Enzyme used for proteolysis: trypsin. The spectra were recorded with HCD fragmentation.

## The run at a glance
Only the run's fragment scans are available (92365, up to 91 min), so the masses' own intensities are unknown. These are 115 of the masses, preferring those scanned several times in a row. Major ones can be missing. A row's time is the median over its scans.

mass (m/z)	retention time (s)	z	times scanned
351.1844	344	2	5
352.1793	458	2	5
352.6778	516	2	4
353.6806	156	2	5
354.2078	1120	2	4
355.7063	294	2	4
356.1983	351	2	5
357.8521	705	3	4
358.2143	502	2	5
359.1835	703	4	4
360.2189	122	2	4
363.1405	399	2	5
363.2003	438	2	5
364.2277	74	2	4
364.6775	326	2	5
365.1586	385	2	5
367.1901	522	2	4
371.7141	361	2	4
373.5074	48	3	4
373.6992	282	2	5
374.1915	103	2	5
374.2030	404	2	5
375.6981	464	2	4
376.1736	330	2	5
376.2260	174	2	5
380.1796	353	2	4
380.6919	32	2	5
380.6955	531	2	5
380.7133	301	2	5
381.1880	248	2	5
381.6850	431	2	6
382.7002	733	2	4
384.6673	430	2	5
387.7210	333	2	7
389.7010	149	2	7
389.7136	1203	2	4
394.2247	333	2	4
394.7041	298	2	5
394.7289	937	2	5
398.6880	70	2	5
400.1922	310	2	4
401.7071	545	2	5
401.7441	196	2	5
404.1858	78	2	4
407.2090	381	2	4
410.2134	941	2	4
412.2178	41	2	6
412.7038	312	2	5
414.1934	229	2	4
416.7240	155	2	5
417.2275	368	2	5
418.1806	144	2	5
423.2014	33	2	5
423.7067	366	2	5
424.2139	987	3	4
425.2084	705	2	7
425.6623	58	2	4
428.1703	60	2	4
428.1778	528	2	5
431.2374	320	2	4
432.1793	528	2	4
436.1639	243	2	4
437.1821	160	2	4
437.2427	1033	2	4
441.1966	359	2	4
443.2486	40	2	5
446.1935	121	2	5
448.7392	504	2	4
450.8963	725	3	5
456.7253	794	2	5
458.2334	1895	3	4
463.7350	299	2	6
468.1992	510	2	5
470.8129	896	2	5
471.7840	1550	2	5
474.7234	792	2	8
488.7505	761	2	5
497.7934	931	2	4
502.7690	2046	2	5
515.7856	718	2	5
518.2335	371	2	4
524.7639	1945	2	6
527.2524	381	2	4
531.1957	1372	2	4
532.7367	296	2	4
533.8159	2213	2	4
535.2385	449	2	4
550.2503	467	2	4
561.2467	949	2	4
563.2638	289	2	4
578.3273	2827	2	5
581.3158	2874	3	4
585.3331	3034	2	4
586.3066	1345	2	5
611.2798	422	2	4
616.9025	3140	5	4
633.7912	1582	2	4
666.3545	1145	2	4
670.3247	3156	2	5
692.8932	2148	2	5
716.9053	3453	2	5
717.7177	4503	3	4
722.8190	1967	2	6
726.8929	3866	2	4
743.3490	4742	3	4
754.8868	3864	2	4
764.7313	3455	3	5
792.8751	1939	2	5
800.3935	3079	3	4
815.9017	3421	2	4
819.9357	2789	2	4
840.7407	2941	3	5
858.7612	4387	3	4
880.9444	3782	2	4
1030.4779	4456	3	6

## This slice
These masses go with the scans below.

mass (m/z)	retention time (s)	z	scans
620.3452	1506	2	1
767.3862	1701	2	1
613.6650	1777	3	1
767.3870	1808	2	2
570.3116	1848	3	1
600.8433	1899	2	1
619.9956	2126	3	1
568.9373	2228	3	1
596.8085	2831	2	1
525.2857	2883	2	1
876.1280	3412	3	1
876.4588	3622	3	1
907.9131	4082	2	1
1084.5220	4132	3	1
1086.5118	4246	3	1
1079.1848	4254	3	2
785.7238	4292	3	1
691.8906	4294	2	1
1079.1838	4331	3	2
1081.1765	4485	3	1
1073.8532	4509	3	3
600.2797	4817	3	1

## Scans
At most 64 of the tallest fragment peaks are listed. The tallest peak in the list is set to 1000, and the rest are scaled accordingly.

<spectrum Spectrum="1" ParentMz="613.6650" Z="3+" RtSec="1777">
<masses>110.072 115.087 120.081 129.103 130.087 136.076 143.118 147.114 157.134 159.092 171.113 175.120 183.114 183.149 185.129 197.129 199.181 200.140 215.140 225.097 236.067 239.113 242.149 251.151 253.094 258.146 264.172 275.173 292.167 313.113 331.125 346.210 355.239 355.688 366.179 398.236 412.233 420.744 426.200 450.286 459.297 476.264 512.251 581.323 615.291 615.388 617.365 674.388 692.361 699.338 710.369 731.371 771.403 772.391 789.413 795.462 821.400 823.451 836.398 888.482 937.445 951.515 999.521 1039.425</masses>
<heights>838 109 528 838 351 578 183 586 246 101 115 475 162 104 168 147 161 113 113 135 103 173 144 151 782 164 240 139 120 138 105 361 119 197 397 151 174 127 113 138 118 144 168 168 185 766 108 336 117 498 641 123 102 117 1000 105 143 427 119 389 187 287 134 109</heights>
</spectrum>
First choice: KAHLMEIQVNGGTIAQK selected as M+1 [90%]
Assigned peaks:
110.07 → imm(H)
129.10 → y1-H2O
130.09 → y1-NH3
147.11 → y1
183.11 → b2-NH3
200.14 → b2
258.15 → y2-NH3
275.17 → y2
346.21 → y3
355.69 → b6(2+)
412.23 → b7(2+)
450.29 → b4
459.30 → y4
476.26 → b8(2+)
581.32 → b5
617.37 → y6
674.39 → y7
692.36 → b6-H2O
710.37 → b6
771.40 → y8-NH3
795.46 → a7
823.45 → b7
951.52 → b8

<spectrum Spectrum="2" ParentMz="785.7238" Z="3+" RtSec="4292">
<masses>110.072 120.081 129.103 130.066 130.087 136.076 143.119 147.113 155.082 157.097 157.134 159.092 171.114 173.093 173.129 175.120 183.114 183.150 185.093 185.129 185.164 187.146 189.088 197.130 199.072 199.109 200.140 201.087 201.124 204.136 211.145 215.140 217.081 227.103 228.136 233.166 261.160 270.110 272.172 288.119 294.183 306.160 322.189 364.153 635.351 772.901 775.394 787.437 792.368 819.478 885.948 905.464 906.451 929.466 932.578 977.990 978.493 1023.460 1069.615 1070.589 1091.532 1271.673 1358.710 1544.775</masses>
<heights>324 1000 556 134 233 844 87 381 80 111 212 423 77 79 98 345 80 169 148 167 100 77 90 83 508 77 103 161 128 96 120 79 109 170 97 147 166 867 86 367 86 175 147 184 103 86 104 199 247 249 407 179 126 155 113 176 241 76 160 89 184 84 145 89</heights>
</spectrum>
First choice: DTALPSPEWSSDHIALLAEFR [99%]
Assigned peaks:
110.07 → imm(H)
120.08 → imm(F)
155.08 → int(TA-H2O)
157.10 → int(PS-CO)
157.13 → int(AL-CO)
159.09 → imm(W)
173.09 → int(TA)
175.12 → y1
183.15 → int(LP-CO)
185.09 → int(PS)
185.13 → int(AL)
189.09 → a2
199.07 → b2-H2O
199.11 → int(PE-CO)
201.09 → int(AE)
211.15 → int(LP)
217.08 → b2
227.10 → int(PE)
270.11 → b3-H2O
288.12 → b3
322.19 → y2
635.35 → y5
772.90 → y13(2+)
819.48 → y7
885.95 → y15(2+)
929.47 → y16(2+)
977.99 → y17(2+)
978.49 → y17(2+) M+1
1069.62 → y9
1271.67 → y11
1358.71 → y12
1544.78 → y13

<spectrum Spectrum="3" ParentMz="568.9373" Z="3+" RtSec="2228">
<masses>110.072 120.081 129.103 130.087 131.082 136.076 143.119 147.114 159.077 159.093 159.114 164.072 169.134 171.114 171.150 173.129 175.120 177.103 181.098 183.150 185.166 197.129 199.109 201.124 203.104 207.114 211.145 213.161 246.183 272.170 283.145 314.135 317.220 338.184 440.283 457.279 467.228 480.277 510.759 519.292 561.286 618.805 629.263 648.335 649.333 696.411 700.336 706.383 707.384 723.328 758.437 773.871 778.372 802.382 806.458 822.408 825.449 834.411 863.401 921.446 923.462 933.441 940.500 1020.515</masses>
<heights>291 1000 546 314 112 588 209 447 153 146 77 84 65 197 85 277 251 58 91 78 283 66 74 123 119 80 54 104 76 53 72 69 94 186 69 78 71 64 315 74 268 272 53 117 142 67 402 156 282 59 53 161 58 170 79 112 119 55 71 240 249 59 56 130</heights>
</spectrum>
First choice: TGFYDLQAARDEYR [99%]
Assigned peaks:
120.08 → imm(F)
131.08 → a2
136.08 → imm(Y)
159.08 → b2
175.12 → y1
338.18 → y2
467.23 → y3
561.29 → y9(2+)
618.81 → y10(2+)
700.34 → y11(2+)
773.87 → y12(2+)
802.38 → y13(2+)
863.40 → y7-NH3

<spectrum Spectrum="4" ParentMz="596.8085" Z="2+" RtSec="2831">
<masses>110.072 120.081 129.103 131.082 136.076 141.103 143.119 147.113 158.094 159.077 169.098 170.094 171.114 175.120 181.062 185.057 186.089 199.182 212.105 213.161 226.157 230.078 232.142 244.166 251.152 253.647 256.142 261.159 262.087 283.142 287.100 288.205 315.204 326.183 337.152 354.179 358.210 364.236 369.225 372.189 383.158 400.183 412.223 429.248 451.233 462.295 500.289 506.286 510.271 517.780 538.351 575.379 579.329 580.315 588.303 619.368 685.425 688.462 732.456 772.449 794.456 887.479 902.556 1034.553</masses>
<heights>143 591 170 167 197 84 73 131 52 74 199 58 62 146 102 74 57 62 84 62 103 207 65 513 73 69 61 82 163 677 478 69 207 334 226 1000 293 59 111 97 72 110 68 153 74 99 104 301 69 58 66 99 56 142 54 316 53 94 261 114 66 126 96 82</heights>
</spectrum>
First choice: SAFDSFHLLR [99%]
Assigned peaks:
110.07 → imm(H)
120.08 → imm(F)
131.08 → a2
158.09 → y1-NH3
159.08 → b2
175.12 → y1
288.21 → y2
517.78 → y8(2+)
538.35 → y4
588.30 → precursor-NH3(2+)
685.43 → y5
772.45 → y6
887.48 → y7
1034.55 → y8

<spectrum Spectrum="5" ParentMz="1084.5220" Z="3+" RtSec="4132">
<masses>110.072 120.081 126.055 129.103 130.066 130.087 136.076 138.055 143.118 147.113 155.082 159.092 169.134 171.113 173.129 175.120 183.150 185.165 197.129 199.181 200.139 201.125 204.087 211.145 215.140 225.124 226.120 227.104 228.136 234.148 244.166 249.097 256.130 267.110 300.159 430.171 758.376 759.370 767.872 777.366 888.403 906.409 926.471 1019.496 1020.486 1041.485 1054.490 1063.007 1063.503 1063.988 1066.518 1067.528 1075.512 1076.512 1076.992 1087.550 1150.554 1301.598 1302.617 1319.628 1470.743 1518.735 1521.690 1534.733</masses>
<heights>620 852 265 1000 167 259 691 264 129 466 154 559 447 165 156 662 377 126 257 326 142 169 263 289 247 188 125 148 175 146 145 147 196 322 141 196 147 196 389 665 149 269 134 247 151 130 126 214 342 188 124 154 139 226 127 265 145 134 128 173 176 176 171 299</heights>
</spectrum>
First choice: LIDYGFHGPTM[Oxidation]SWPVPGTLM[Oxidation]IEPTESESK [80%]; LIDYGFHGPTMSW[Oxidation]PVPGTLM[Oxidation]IEPTESESK [5%]
Assigned peaks (first sequence):
110.07 → imm(H)
120.08 → imm(F)
129.10 → y1-H2O
130.09 → y1-NH3
136.08 → imm(Y)
147.11 → y1
159.09 → imm(W)
199.18 → a2
234.15 → y2
256.13 → int(GPT)
767.87 → y14(2+)
777.37 → y7
888.40 → y8-H2O
906.41 → y8
1019.50 → y9
1470.74 → y14-CH4SO
1521.69 → b13
1534.73 → y14

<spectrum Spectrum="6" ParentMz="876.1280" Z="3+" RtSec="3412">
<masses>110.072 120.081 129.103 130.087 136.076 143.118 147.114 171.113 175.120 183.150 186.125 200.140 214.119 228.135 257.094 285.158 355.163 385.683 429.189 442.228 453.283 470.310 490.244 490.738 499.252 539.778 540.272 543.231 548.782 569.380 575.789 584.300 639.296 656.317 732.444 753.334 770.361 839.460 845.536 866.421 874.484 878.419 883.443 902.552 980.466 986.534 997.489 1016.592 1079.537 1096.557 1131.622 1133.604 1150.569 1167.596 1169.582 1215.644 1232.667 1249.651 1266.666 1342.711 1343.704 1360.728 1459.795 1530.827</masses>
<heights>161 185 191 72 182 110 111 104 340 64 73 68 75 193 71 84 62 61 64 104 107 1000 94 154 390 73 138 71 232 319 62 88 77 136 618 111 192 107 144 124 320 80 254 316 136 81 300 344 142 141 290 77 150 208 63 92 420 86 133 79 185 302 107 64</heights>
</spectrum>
First choice: QYHNININVAVQTDNGLYVPVVR [99%]
Assigned peaks:
110.07 → imm(H)
136.08 → imm(Y)
143.12 → int(VA-CO)
171.11 → int(VA)
175.12 → y1
186.13 → int(NV-CO)
200.14 → int(NI-CO)
214.12 → int(NV)
228.14 → int(NI)
285.16 → int(NVA)
385.68 → b6(2+)
429.19 → b3
442.23 → b7(2+)
453.28 → y4-NH3
470.31 → y4
490.24 → b8-H2O(2+)
490.74 → b8-NH3(2+)
499.25 → b8(2+)
539.78 → b9-H2O(2+)
540.27 → b9-NH3(2+)
543.23 → b4
548.78 → b9(2+)
569.38 → y5
575.79 → b10-NH3(2+)
584.30 → b10(2+)
639.30 → b5-NH3
656.32 → b5
732.44 → y6
753.33 → b6-NH3
770.36 → b6
845.54 → y7
866.42 → b7-NH3
883.44 → b7
902.55 → y8
980.47 → b8-NH3
997.49 → b8
1016.59 → y9
1079.54 → b9-NH3
1096.56 → b9
1131.62 → y10
1150.57 → b10-NH3
1167.60 → b10
1215.64 → y11-NH3
1232.67 → y11
1266.67 → b11
1342.71 → y12-H2O
1343.70 → y12-NH3
1360.73 → y12
1459.80 → y13
1530.83 → y14

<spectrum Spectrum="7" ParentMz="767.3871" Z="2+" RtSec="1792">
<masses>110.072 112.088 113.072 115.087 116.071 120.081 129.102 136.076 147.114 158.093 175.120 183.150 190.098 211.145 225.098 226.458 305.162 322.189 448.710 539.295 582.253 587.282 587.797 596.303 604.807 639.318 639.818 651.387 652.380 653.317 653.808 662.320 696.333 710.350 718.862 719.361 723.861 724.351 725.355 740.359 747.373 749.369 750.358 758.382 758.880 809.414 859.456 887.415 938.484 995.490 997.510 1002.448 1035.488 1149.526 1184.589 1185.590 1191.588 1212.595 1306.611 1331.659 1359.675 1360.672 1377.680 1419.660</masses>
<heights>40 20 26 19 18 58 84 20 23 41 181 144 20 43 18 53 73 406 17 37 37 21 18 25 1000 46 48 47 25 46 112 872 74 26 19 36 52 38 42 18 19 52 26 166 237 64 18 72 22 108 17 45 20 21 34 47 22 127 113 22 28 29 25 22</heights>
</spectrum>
First choice: PIDGRGEISASEFR [99%]
Assigned peaks:
112.09 → imm(R-NH3)
120.08 → imm(F)
158.09 → y1-NH3
175.12 → y1
183.15 → a2
211.15 → b2
305.16 → y2-NH3
322.19 → y2
539.30 → b5
604.81 → y11(2+)
653.32 → y12-H2O(2+)
653.81 → y12-NH3(2+)
662.32 → y12(2+)
696.33 → y6
710.35 → y13-NH3(2+)
718.86 → y13(2+)
725.36 → b7
758.38 → precursor-H2O(2+)
758.88 → precursor-NH3(2+)
809.41 → y7
995.49 → y9
1184.59 → a12
1185.59 → a12 M+1
1191.59 → y11-NH3
1212.60 → b12
1306.61 → y12-NH3

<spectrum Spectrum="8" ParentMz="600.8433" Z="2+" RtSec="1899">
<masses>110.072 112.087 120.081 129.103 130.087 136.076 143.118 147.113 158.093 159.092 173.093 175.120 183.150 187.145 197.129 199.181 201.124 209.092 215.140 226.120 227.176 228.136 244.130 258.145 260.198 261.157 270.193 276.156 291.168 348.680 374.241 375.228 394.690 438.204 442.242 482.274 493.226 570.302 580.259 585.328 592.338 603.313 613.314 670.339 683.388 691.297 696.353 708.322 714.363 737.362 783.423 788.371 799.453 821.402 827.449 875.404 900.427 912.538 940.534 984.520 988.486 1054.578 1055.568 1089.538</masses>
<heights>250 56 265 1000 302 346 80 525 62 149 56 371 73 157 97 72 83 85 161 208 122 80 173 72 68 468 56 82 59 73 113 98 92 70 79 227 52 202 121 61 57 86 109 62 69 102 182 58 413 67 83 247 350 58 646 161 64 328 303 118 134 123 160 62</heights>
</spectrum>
First choice: RIPDMTIINK [70%]; RIPDMTLINK [30%]
Assigned peaks (first sequence):
112.09 → imm(R-NH3)
129.10 → y1-H2O
130.09 → y1-NH3
147.11 → y1
244.13 → y2-NH3
261.16 → y2
270.19 → b2
348.68 → b6-H2O(2+)
374.24 → y3
482.27 → b4
613.31 → b5
696.35 → b6-H2O
714.36 → b6
799.45 → a7
827.45 → b7
912.54 → a8
940.53 → b8
1054.58 → b9

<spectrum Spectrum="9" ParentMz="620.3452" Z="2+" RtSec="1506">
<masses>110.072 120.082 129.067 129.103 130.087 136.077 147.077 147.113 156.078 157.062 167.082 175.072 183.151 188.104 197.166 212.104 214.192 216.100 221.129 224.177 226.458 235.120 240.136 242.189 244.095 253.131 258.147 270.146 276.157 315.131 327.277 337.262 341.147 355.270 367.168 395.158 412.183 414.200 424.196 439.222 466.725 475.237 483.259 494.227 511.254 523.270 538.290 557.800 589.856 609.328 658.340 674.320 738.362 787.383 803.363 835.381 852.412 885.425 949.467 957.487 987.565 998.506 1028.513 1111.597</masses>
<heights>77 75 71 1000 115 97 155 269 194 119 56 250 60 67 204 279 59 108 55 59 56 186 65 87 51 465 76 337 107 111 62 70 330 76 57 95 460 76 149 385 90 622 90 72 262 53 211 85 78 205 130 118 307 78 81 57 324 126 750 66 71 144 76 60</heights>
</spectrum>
First choice: KIIFTNVGNPH [99%]
Assigned peaks:
110.07 → imm(H)
120.08 → imm(F)
156.08 → y1
214.19 → a2
224.18 → b2-H2O
235.12 → y2-H2O
242.19 → b2
253.13 → y2
327.28 → a3
337.26 → b3-H2O
355.27 → b3
367.17 → y3
424.20 → y4
523.27 → y5
738.36 → y7
885.43 → y8
987.57 → b9
998.51 → y9
1111.60 → y10

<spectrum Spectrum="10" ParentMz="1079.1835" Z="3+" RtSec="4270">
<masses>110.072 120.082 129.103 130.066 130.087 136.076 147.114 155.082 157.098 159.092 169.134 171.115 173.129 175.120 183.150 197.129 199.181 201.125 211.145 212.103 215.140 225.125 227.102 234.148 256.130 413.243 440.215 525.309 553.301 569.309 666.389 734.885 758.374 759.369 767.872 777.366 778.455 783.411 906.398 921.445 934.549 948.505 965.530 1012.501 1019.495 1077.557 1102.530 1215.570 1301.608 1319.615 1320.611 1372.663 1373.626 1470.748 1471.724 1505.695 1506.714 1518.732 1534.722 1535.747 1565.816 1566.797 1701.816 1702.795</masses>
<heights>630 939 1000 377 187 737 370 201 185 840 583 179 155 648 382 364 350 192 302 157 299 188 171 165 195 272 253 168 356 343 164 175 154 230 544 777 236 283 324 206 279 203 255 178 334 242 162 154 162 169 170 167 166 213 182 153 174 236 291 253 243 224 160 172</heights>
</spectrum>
First choice: LIDYGFHGPTMSWPVPGTLM[Oxidation]IEPTESESK [90%]
Assigned peaks:
110.07 → imm(H)
120.08 → imm(F)
129.10 → y1-H2O
130.09 → y1-NH3
136.08 → imm(Y)
147.11 → y1
159.09 → imm(W)
199.18 → a2
234.15 → y2
256.13 → int(GPT)
767.87 → y14(2+)
777.37 → y7
1019.50 → y9
1102.53 → y10-CH4SO
1301.61 → b12-H2O
1319.62 → b12
1320.61 → b12 M+1
1470.75 → y14-CH4SO
1505.70 → b13
1701.82 → b15

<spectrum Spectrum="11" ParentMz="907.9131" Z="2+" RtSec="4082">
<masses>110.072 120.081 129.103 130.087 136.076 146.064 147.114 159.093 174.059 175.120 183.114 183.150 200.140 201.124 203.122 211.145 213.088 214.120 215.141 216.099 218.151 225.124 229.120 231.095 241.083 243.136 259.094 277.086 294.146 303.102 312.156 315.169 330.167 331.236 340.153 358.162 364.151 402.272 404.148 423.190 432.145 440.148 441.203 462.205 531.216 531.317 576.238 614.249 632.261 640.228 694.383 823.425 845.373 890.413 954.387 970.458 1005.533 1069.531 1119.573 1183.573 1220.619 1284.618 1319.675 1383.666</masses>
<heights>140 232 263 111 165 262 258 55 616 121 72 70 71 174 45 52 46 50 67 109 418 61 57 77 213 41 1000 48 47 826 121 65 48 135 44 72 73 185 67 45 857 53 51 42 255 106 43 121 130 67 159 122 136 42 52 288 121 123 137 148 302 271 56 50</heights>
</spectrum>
First choice: [Acetyl]-MEEVTNVM[Oxidation]EYEAIAK [99%]
Assigned peaks:
129.10 → y1-H2O
130.09 → y1-NH3
136.08 → imm(Y)
146.06 → a1
147.11 → y1
174.06 → b1
200.14 → y2-H2O
201.12 → y2-NH3
214.12 → int(NV)
216.10 → int(TN)
218.15 → y2
229.12 → int(EV)
241.08 → int(EE-H2O)
259.09 → int(EE)
277.09 → int(M[Oxidation]E)
303.10 → b2
312.16 → int(EVT-H2O)
315.17 → int(VTN)
330.17 → int(EVT)
331.24 → y3
340.15 → int(EEV-H2O)
358.16 → int(EEV)
364.15 → int(YEA)
402.27 → y4
404.15 → a3
432.15 → b3
440.15 → int(M[Oxidation]EY)
462.21 → int(TNVM[Oxidation])
531.22 → b4
531.32 → y5
614.25 → b5-H2O
632.26 → b5
694.38 → y6
823.43 → y7
845.37 → b7
970.46 → y8
1005.53 → y9-CH4SO
1069.53 → y9
1119.57 → y10-CH4SO
1183.57 → y10
1220.62 → y11-CH4SO
1284.62 → y11

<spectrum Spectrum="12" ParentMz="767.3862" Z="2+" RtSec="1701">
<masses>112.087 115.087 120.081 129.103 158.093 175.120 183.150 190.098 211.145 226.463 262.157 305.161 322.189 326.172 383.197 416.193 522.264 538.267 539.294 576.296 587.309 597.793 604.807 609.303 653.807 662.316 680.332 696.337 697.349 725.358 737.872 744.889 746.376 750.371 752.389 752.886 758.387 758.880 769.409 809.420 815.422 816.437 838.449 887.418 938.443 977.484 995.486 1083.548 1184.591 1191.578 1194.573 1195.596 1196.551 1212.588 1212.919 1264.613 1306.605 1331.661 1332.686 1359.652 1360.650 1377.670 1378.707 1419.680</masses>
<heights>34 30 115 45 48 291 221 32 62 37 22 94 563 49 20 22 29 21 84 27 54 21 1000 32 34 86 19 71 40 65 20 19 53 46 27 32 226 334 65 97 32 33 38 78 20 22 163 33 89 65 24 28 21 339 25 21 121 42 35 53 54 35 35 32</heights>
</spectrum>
Same precursor as scan 7, but 2 min earlier. The peaks in common include that scan's b12, y1, y2, y6, y7, y9, y11(2+) and y12(2+).
First choice: PIDGRGEISASEFR [99%]
Assigned peaks:
112.09 → imm(R-NH3)
120.08 → imm(F)
158.09 → y1-NH3
175.12 → y1
183.15 → a2
211.15 → b2
305.16 → y2-NH3
322.19 → y2
326.17 → b3
383.20 → b4
522.26 → b5-NH3
538.27 → y4
539.29 → b5
576.30 → y10(2+)
597.79 → b12-H2O(2+)
604.81 → y11(2+)
609.30 → y5
653.81 → y12-NH3(2+)
662.32 → y12(2+)
680.33 → b13(2+)
696.34 → y6
725.36 → b7
758.39 → precursor-H2O(2+)
758.88 → precursor-NH3(2+)
809.42 → y7
838.45 → b8
977.48 → y9-H2O
995.49 → y9
1083.55 → b11
1184.59 → a12
1191.58 → y11-NH3
1194.57 → b12-H2O
1212.59 → b12
1306.61 → y12-NH3
1331.66 → a13
1359.65 → b13
1360.65 → b13 M+1
1419.68 → y13-NH3

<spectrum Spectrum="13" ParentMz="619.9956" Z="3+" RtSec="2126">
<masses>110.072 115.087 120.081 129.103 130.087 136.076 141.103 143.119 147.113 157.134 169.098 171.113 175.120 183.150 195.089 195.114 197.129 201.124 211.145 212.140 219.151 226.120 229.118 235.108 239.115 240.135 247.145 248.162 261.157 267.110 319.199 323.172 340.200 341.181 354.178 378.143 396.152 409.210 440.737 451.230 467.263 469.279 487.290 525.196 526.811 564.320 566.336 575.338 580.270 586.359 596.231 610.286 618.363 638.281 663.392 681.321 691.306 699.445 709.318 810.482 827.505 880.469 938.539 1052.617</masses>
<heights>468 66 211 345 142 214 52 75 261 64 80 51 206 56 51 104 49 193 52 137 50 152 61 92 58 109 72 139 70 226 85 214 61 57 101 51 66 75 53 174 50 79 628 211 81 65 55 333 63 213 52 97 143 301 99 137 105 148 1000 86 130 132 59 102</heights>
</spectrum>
First choice: HEEELAPPQQIVPAATK [99%]
Assigned peaks:
110.07 → imm(H)
129.10 → y1-H2O
130.09 → y1-NH3
141.10 → int(AP-CO)
147.11 → y1
169.10 → int(AP)
195.11 → int(PP)
197.13 → int(VP)
226.12 → int(PQ)
239.12 → a2
240.14 → int(PAA)
248.16 → y2
267.11 → b2
319.20 → y3
323.17 → int(PPQ)
354.18 → int(PQQ)
378.14 → b3-H2O
396.15 → b3
451.23 → int(PPQQ)
467.26 → int(PQQI)
469.28 → y5-H2O
487.29 → y5
525.20 → b4
526.81 → y10(2+)
564.32 → int(PPQQI)
566.34 → y11-H2O(2+)
575.34 → y11(2+)
580.27 → b10(2+)
586.36 → y6
610.29 → a5
638.28 → b5
681.32 → a6
691.31 → b6-H2O
699.45 → y7
709.32 → b6
810.48 → y8-NH3
827.51 → y8
938.54 → y9-NH3
1052.62 → y10

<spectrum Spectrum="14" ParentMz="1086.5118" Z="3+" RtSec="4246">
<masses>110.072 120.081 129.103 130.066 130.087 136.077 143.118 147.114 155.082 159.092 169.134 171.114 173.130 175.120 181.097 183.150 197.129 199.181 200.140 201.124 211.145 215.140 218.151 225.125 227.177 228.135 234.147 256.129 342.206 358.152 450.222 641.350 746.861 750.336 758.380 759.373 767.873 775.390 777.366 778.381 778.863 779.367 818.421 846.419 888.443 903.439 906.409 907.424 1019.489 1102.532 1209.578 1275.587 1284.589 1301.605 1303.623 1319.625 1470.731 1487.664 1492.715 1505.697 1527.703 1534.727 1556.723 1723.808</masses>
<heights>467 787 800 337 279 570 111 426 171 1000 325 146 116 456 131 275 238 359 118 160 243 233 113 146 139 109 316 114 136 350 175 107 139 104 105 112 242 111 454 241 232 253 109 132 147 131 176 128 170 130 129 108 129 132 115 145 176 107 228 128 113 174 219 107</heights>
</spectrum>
First choice: none found

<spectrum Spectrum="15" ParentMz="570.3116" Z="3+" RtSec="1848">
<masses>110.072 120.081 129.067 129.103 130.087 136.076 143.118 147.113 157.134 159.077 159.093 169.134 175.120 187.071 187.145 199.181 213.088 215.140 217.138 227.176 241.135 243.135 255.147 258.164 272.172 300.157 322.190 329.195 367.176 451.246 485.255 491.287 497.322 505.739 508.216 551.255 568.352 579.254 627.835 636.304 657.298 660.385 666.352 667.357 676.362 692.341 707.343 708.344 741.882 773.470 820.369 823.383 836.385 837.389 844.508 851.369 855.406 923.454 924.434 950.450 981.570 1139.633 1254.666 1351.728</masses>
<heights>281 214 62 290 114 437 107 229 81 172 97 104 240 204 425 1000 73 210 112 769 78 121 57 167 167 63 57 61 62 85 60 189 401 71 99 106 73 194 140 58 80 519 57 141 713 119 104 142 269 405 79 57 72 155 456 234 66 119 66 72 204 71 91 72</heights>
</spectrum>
First choice: ILMPDGTHAIYPKPR [99%]
Assigned peaks:
110.07 → imm(H)
136.08 → imm(Y)
159.08 → int(GT)
175.12 → y1
199.18 → a2
213.09 → int(PD)
227.18 → b2
255.15 → y2-NH3
272.17 → y2
322.19 → int(HAI)
367.18 → int(GTHA)
451.25 → y12(3+)
485.26 → int(HAIY)
491.29 → y8(2+)
497.32 → y4
508.22 → int(PDGTH)
579.25 → int(PDGTHA)
627.84 → y11(2+)
660.39 → y5
667.36 → y12-H2O(2+)
676.36 → y12(2+)
741.88 → y13(2+)
773.47 → y6
844.51 → y7
981.57 → y8
1139.63 → y10
1254.67 → y11
1351.73 → y12

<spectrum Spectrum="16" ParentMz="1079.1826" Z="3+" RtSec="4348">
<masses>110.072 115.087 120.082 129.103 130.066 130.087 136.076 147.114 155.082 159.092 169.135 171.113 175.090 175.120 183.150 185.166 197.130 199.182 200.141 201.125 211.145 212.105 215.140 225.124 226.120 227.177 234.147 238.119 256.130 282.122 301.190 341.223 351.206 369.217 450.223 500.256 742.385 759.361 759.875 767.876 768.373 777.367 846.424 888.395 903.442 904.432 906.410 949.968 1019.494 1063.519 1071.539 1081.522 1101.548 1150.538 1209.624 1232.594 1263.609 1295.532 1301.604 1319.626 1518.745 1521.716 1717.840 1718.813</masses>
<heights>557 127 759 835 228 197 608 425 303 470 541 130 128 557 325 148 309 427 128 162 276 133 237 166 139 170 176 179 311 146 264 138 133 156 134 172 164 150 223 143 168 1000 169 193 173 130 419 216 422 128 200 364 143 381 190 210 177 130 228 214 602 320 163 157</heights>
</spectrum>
First choice: LIDYGFHGPTM[Oxidation]SWPVPGTLMIEPTESESK [45%]; LIDYGFHGPTMSW[Oxidation]PVPGTLMIEPTESESK [40%]
Assigned peaks (first sequence):
110.07 → imm(H)
120.08 → imm(F)
129.10 → y1-H2O
130.09 → y1-NH3
136.08 → imm(Y)
147.11 → y1
155.08 → int(GP)
159.09 → imm(W)
169.14 → int(PV-CO)
197.13 → int(PV)
199.18 → a2
215.14 → int(TL)
227.18 → b2
234.15 → y2
238.12 → int(GPT-H2O)
256.13 → int(GPT)
351.21 → int(PVPG)
369.22 → int(PGTL)
450.22 → y4
500.26 → int(PGTLM)
759.36 → y7-H2O
759.88 → y14(2+)
777.37 → y7
846.42 → b7
888.40 → y8-H2O
903.44 → b8
906.41 → y8
1019.49 → y9
1101.55 → b10
1150.54 → y10
1263.61 → y11
1518.75 → y14

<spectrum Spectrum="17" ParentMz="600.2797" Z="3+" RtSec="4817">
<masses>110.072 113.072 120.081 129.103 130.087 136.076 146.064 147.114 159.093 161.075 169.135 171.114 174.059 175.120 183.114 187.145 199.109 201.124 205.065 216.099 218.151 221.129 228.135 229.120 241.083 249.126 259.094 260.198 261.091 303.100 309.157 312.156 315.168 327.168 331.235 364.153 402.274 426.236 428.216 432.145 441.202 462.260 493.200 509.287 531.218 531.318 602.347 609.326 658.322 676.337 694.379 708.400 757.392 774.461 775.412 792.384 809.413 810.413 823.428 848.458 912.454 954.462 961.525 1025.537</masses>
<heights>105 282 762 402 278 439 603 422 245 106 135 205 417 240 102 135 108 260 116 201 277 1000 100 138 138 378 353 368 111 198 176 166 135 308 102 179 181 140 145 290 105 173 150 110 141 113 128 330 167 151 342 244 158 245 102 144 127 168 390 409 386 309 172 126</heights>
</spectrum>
Relative to scan 11, the neutral mass is about 15.99 Da lighter. Recurring here: that scan's b4, y1, y2, y3, y4, y5, y6 and y7. Shifted by that mass: scan 11's y8 to 954.46.
First choice: [Acetyl]-MEEVTNVMEYEAIAK [99%]
Assigned peaks:
129.10 → y1-H2O
130.09 → y1-NH3
136.08 → imm(Y)
146.06 → a1
147.11 → y1
174.06 → b1
201.12 → y2-NH3
218.15 → y2
303.10 → b2
315.17 → int(VTN)
331.24 → y3
364.15 → int(YEA)
402.27 → y4
432.15 → b3
531.22 → b4
531.32 → y5
694.38 → y6
823.43 → y7
954.46 → y8

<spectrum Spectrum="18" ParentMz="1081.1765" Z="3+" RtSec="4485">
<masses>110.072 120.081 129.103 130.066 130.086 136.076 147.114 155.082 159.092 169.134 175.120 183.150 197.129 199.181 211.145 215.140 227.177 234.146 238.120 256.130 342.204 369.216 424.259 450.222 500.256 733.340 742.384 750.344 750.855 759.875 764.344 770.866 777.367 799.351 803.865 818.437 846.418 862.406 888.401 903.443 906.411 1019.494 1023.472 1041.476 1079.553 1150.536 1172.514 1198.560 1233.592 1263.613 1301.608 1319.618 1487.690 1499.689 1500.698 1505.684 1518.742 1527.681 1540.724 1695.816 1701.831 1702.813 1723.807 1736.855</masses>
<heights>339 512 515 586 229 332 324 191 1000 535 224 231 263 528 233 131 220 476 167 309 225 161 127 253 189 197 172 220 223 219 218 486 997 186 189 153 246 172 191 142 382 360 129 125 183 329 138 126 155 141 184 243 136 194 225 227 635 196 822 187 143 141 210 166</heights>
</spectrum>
First choice: no confident match

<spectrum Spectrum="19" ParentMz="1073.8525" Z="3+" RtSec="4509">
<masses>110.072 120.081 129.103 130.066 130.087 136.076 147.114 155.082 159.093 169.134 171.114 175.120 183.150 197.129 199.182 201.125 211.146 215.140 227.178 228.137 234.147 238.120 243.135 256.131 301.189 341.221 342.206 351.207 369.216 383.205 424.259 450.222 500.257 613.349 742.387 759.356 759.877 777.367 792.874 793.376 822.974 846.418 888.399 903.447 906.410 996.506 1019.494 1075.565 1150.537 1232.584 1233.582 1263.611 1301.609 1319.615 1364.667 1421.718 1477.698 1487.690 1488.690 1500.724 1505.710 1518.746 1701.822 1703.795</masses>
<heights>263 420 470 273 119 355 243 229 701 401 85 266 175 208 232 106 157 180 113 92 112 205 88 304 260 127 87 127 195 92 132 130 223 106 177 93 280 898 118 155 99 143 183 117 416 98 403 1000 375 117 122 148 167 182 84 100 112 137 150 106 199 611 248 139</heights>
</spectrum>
Relative to scan 10, the neutral mass is about 15.99 Da lighter. Shared peaks include scan 10's b12, b13, b15, y1, y2, y7 and y9. Moved by the same mass, divided by the ion's charge: scan 10's y14(2+) to 759.88.
First choice: LIDYGFHGPTMSWPVPGTLMIEPTESESK [99%]
Assigned peaks:
110.07 → imm(H)
120.08 → imm(F)
129.10 → y1-H2O
130.09 → y1-NH3
136.08 → imm(Y)
147.11 → y1
155.08 → int(GP)
159.09 → imm(W)
169.13 → int(PV-CO)
197.13 → int(PV)
199.18 → a2
215.14 → int(TL)
227.18 → b2
234.15 → y2
238.12 → int(GPT-H2O)
243.14 → int(IE)
256.13 → int(GPT)
342.21 → b3
351.21 → int(PVPG)
369.22 → int(PGTL)
450.22 → y4
500.26 → int(PGTLM)
759.36 → y7-H2O
759.88 → y14(2+)
777.37 → y7
792.87 → b14-H2O(2+)
793.38 → b14-H2O(2+) M+1
846.42 → b7
888.40 → y8-H2O
903.45 → b8
906.41 → y8
1019.49 → y9
1150.54 → y10
1232.58 → b11
1233.58 → b11 M+1
1263.61 → y11
1301.61 → b12-H2O
1319.62 → b12
1364.67 → y12
1477.70 → a13
1487.69 → b13-H2O
1488.69 → y27-NH3(2+)
1500.72 → y14-H2O
1505.71 → b13
1518.75 → y14
1701.82 → b15

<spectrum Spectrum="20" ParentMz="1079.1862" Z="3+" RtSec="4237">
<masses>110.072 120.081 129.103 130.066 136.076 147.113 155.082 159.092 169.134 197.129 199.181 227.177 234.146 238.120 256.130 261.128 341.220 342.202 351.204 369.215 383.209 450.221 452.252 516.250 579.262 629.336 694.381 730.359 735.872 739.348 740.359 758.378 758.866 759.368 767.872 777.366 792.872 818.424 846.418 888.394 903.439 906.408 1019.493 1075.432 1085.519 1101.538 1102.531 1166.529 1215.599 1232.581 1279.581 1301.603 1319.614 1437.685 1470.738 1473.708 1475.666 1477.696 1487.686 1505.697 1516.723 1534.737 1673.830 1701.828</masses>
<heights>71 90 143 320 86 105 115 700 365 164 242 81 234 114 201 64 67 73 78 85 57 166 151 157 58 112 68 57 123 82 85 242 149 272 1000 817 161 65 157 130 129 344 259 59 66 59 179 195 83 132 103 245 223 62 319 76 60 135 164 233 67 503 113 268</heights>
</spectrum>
Same precursor as scan 10. Recurring here: scan 10's b12, b13, b15, y1, y2, y7, y9 and y14(2+).
First choice: LIDYGFHGPTMSWPVPGTLM[Oxidation]IEPTESESK [99%]
Assigned peaks:
110.07 → imm(H)
120.08 → imm(F)
129.10 → y1-H2O
136.08 → imm(Y)
147.11 → y1
155.08 → int(GP)
159.09 → imm(W)
169.13 → int(PV-CO)
197.13 → int(PV)
199.18 → a2
227.18 → b2
234.15 → y2
238.12 → int(GPT-H2O)
256.13 → int(GPT)
261.13 → int(LM[Oxidation])
342.20 → b3
351.20 → int(PVPG)
369.22 → int(PGTL)
383.21 → int(WPV)
450.22 → y4
452.25 → int(PVPGT)
516.25 → int(PGTLM[Oxidation])
579.26 → y5
629.34 → int(PGTLM[Oxidation]I)
735.87 → y14-CH4SO(2+)
758.87 → y14-H2O(2+)
759.37 → y14-H2O(2+) M+1
767.87 → y14(2+)
777.37 → y7
792.87 → b14-H2O(2+)
818.42 → a7
846.42 → b7
888.39 → y8-H2O
903.44 → b8
906.41 → y8
1019.49 → y9
1101.54 → b10
1102.53 → y10-CH4SO
1166.53 → y10
1232.58 → b11
1301.60 → b12-H2O
1319.61 → b12
1437.69 → y13
1470.74 → y14-CH4SO
1477.70 → a13
1487.69 → b13-H2O
1505.70 → b13
1516.72 → y14-H2O
1534.74 → y14
1673.83 → a15
1701.83 → b15

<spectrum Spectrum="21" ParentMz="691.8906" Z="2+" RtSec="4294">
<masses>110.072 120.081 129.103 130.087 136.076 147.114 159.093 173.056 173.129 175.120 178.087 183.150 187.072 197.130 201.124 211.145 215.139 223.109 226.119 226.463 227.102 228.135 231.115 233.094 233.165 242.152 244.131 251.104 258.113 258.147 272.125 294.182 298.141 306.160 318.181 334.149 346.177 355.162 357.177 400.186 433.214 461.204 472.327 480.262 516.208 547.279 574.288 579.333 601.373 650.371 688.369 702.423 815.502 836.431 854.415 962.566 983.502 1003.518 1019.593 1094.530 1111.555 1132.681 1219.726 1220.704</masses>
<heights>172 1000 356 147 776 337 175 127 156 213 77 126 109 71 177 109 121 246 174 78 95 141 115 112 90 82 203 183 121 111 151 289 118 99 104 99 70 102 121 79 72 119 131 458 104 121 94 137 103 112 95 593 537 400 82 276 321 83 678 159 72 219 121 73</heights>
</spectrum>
First choice: YSIGFITEAILR [99%]
Assigned peaks:
120.08 → imm(F)
136.08 → imm(Y)
173.13 → int(SI-CO)
175.12 → y1
197.13 → int(IT-H2O)
201.12 → int(SI)
215.14 → int(IT)
223.11 → a2
233.09 → b2-H2O
251.10 → b2
258.15 → int(SIG)
318.18 → int(IGF)
346.18 → b3-H2O
472.33 → y4
601.37 → y5
702.42 → y6
815.50 → y7
962.57 → y8
1019.59 → y9
1132.68 → y10

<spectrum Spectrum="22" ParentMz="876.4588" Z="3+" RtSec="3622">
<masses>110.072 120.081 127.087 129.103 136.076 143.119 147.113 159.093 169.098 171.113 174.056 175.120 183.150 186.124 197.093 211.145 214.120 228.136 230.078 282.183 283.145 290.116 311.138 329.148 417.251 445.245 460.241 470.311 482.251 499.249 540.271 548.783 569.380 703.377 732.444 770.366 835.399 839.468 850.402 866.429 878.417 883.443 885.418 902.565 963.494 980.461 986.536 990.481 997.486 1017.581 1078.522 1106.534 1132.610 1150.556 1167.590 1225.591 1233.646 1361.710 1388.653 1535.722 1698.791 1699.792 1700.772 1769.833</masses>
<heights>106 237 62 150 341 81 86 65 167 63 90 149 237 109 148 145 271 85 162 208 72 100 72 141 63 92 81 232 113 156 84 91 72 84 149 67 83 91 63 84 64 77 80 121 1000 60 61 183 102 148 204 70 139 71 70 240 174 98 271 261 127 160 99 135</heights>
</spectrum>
Compared with scan 6, the neutral mass is about 0.99 Da heavier. The peaks in common include scan 6's b8(2+), b9(2+), b10, y1, y4, y5, y6 and y8. Moved by the same mass: scan 6's y9 to 1017.58, y10 to 1132.61, y11 to 1233.65, y12 to 1361.71.
First choice: QYHNININVAVQTDN[Deamidated]GLYVPVVR [99%]
Assigned peaks:
110.07 → imm(H)
136.08 → imm(Y)
175.12 → y1
470.31 → y4
499.25 → b8(2+)
540.27 → b9-NH3(2+)
548.78 → b9(2+)
569.38 → y5
732.44 → y6
770.37 → b6
866.43 → b7-NH3
883.44 → b7
902.57 → y8
980.46 → b8-NH3
986.54 → y18(2+)
997.49 → b8
1017.58 → y9
1132.61 → y10
1150.56 → b10-NH3
1167.59 → b10
1233.65 → y11
1361.71 → y12

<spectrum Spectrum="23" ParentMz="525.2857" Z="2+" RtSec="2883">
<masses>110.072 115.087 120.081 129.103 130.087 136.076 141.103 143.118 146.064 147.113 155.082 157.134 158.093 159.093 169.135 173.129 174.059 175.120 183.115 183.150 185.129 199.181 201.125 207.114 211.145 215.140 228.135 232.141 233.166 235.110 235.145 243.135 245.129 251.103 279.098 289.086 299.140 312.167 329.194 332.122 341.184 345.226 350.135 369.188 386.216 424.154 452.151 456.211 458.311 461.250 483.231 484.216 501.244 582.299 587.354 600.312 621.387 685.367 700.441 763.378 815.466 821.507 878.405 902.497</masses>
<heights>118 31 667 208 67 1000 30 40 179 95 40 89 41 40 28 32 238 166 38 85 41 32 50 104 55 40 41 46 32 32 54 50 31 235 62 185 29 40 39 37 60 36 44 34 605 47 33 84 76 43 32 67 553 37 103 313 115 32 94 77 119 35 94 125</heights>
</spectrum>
First choice: FSDLELIGR [99%]
Assigned peaks:
120.08 → imm(F)
158.09 → y1-NH3
175.12 → y1
207.11 → a2
232.14 → y2
235.11 → b2
345.23 → y3
350.14 → b3
458.31 → y4
587.35 → y5
700.44 → y6
815.47 → y7
902.50 → y8

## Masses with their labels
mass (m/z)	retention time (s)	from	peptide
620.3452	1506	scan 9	KIIFTNVGNPH
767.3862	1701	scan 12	PIDGRGEISASEFR
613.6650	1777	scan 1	KAHLMEIQVNGGTIAQK selected as M+1
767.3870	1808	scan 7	PIDGRGEISASEFR
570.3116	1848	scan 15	ILMPDGTHAIYPKPR
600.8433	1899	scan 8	RIPDMTIINK (I or L uncertain)
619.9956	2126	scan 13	HEEELAPPQQIVPAATK
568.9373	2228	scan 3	TGFYDLQAARDEYR
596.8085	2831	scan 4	SAFDSFHLLR
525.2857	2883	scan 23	FSDLELIGR
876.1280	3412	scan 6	QYHNININVAVQTDNGLYVPVVR
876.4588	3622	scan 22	QYHNININVAVQTDN[Deamidated]GLYVPVVR
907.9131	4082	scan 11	[Acetyl]-MEEVTNVM[Oxidation]EYEAIAK
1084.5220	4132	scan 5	LIDYGFHGPTM[Oxidation]SWPVPGTLM[Oxidation]IEPTESESK (site uncertain)
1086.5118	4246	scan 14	unassigned
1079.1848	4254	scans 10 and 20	LIDYGFHGPTMSWPVPGTLM[Oxidation]IEPTESESK
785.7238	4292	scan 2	DTALPSPEWSSDHIALLAEFR
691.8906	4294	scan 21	YSIGFITEAILR
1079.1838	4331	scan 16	LIDYGFHGPTM[Oxidation]SWPVPGTLMIEPTESESK (site uncertain)
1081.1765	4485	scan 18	unassigned
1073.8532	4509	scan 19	LIDYGFHGPTMSWPVPGTLMIEPTESESK
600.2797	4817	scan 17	[Acetyl]-MEEVTNVMEYEAIAK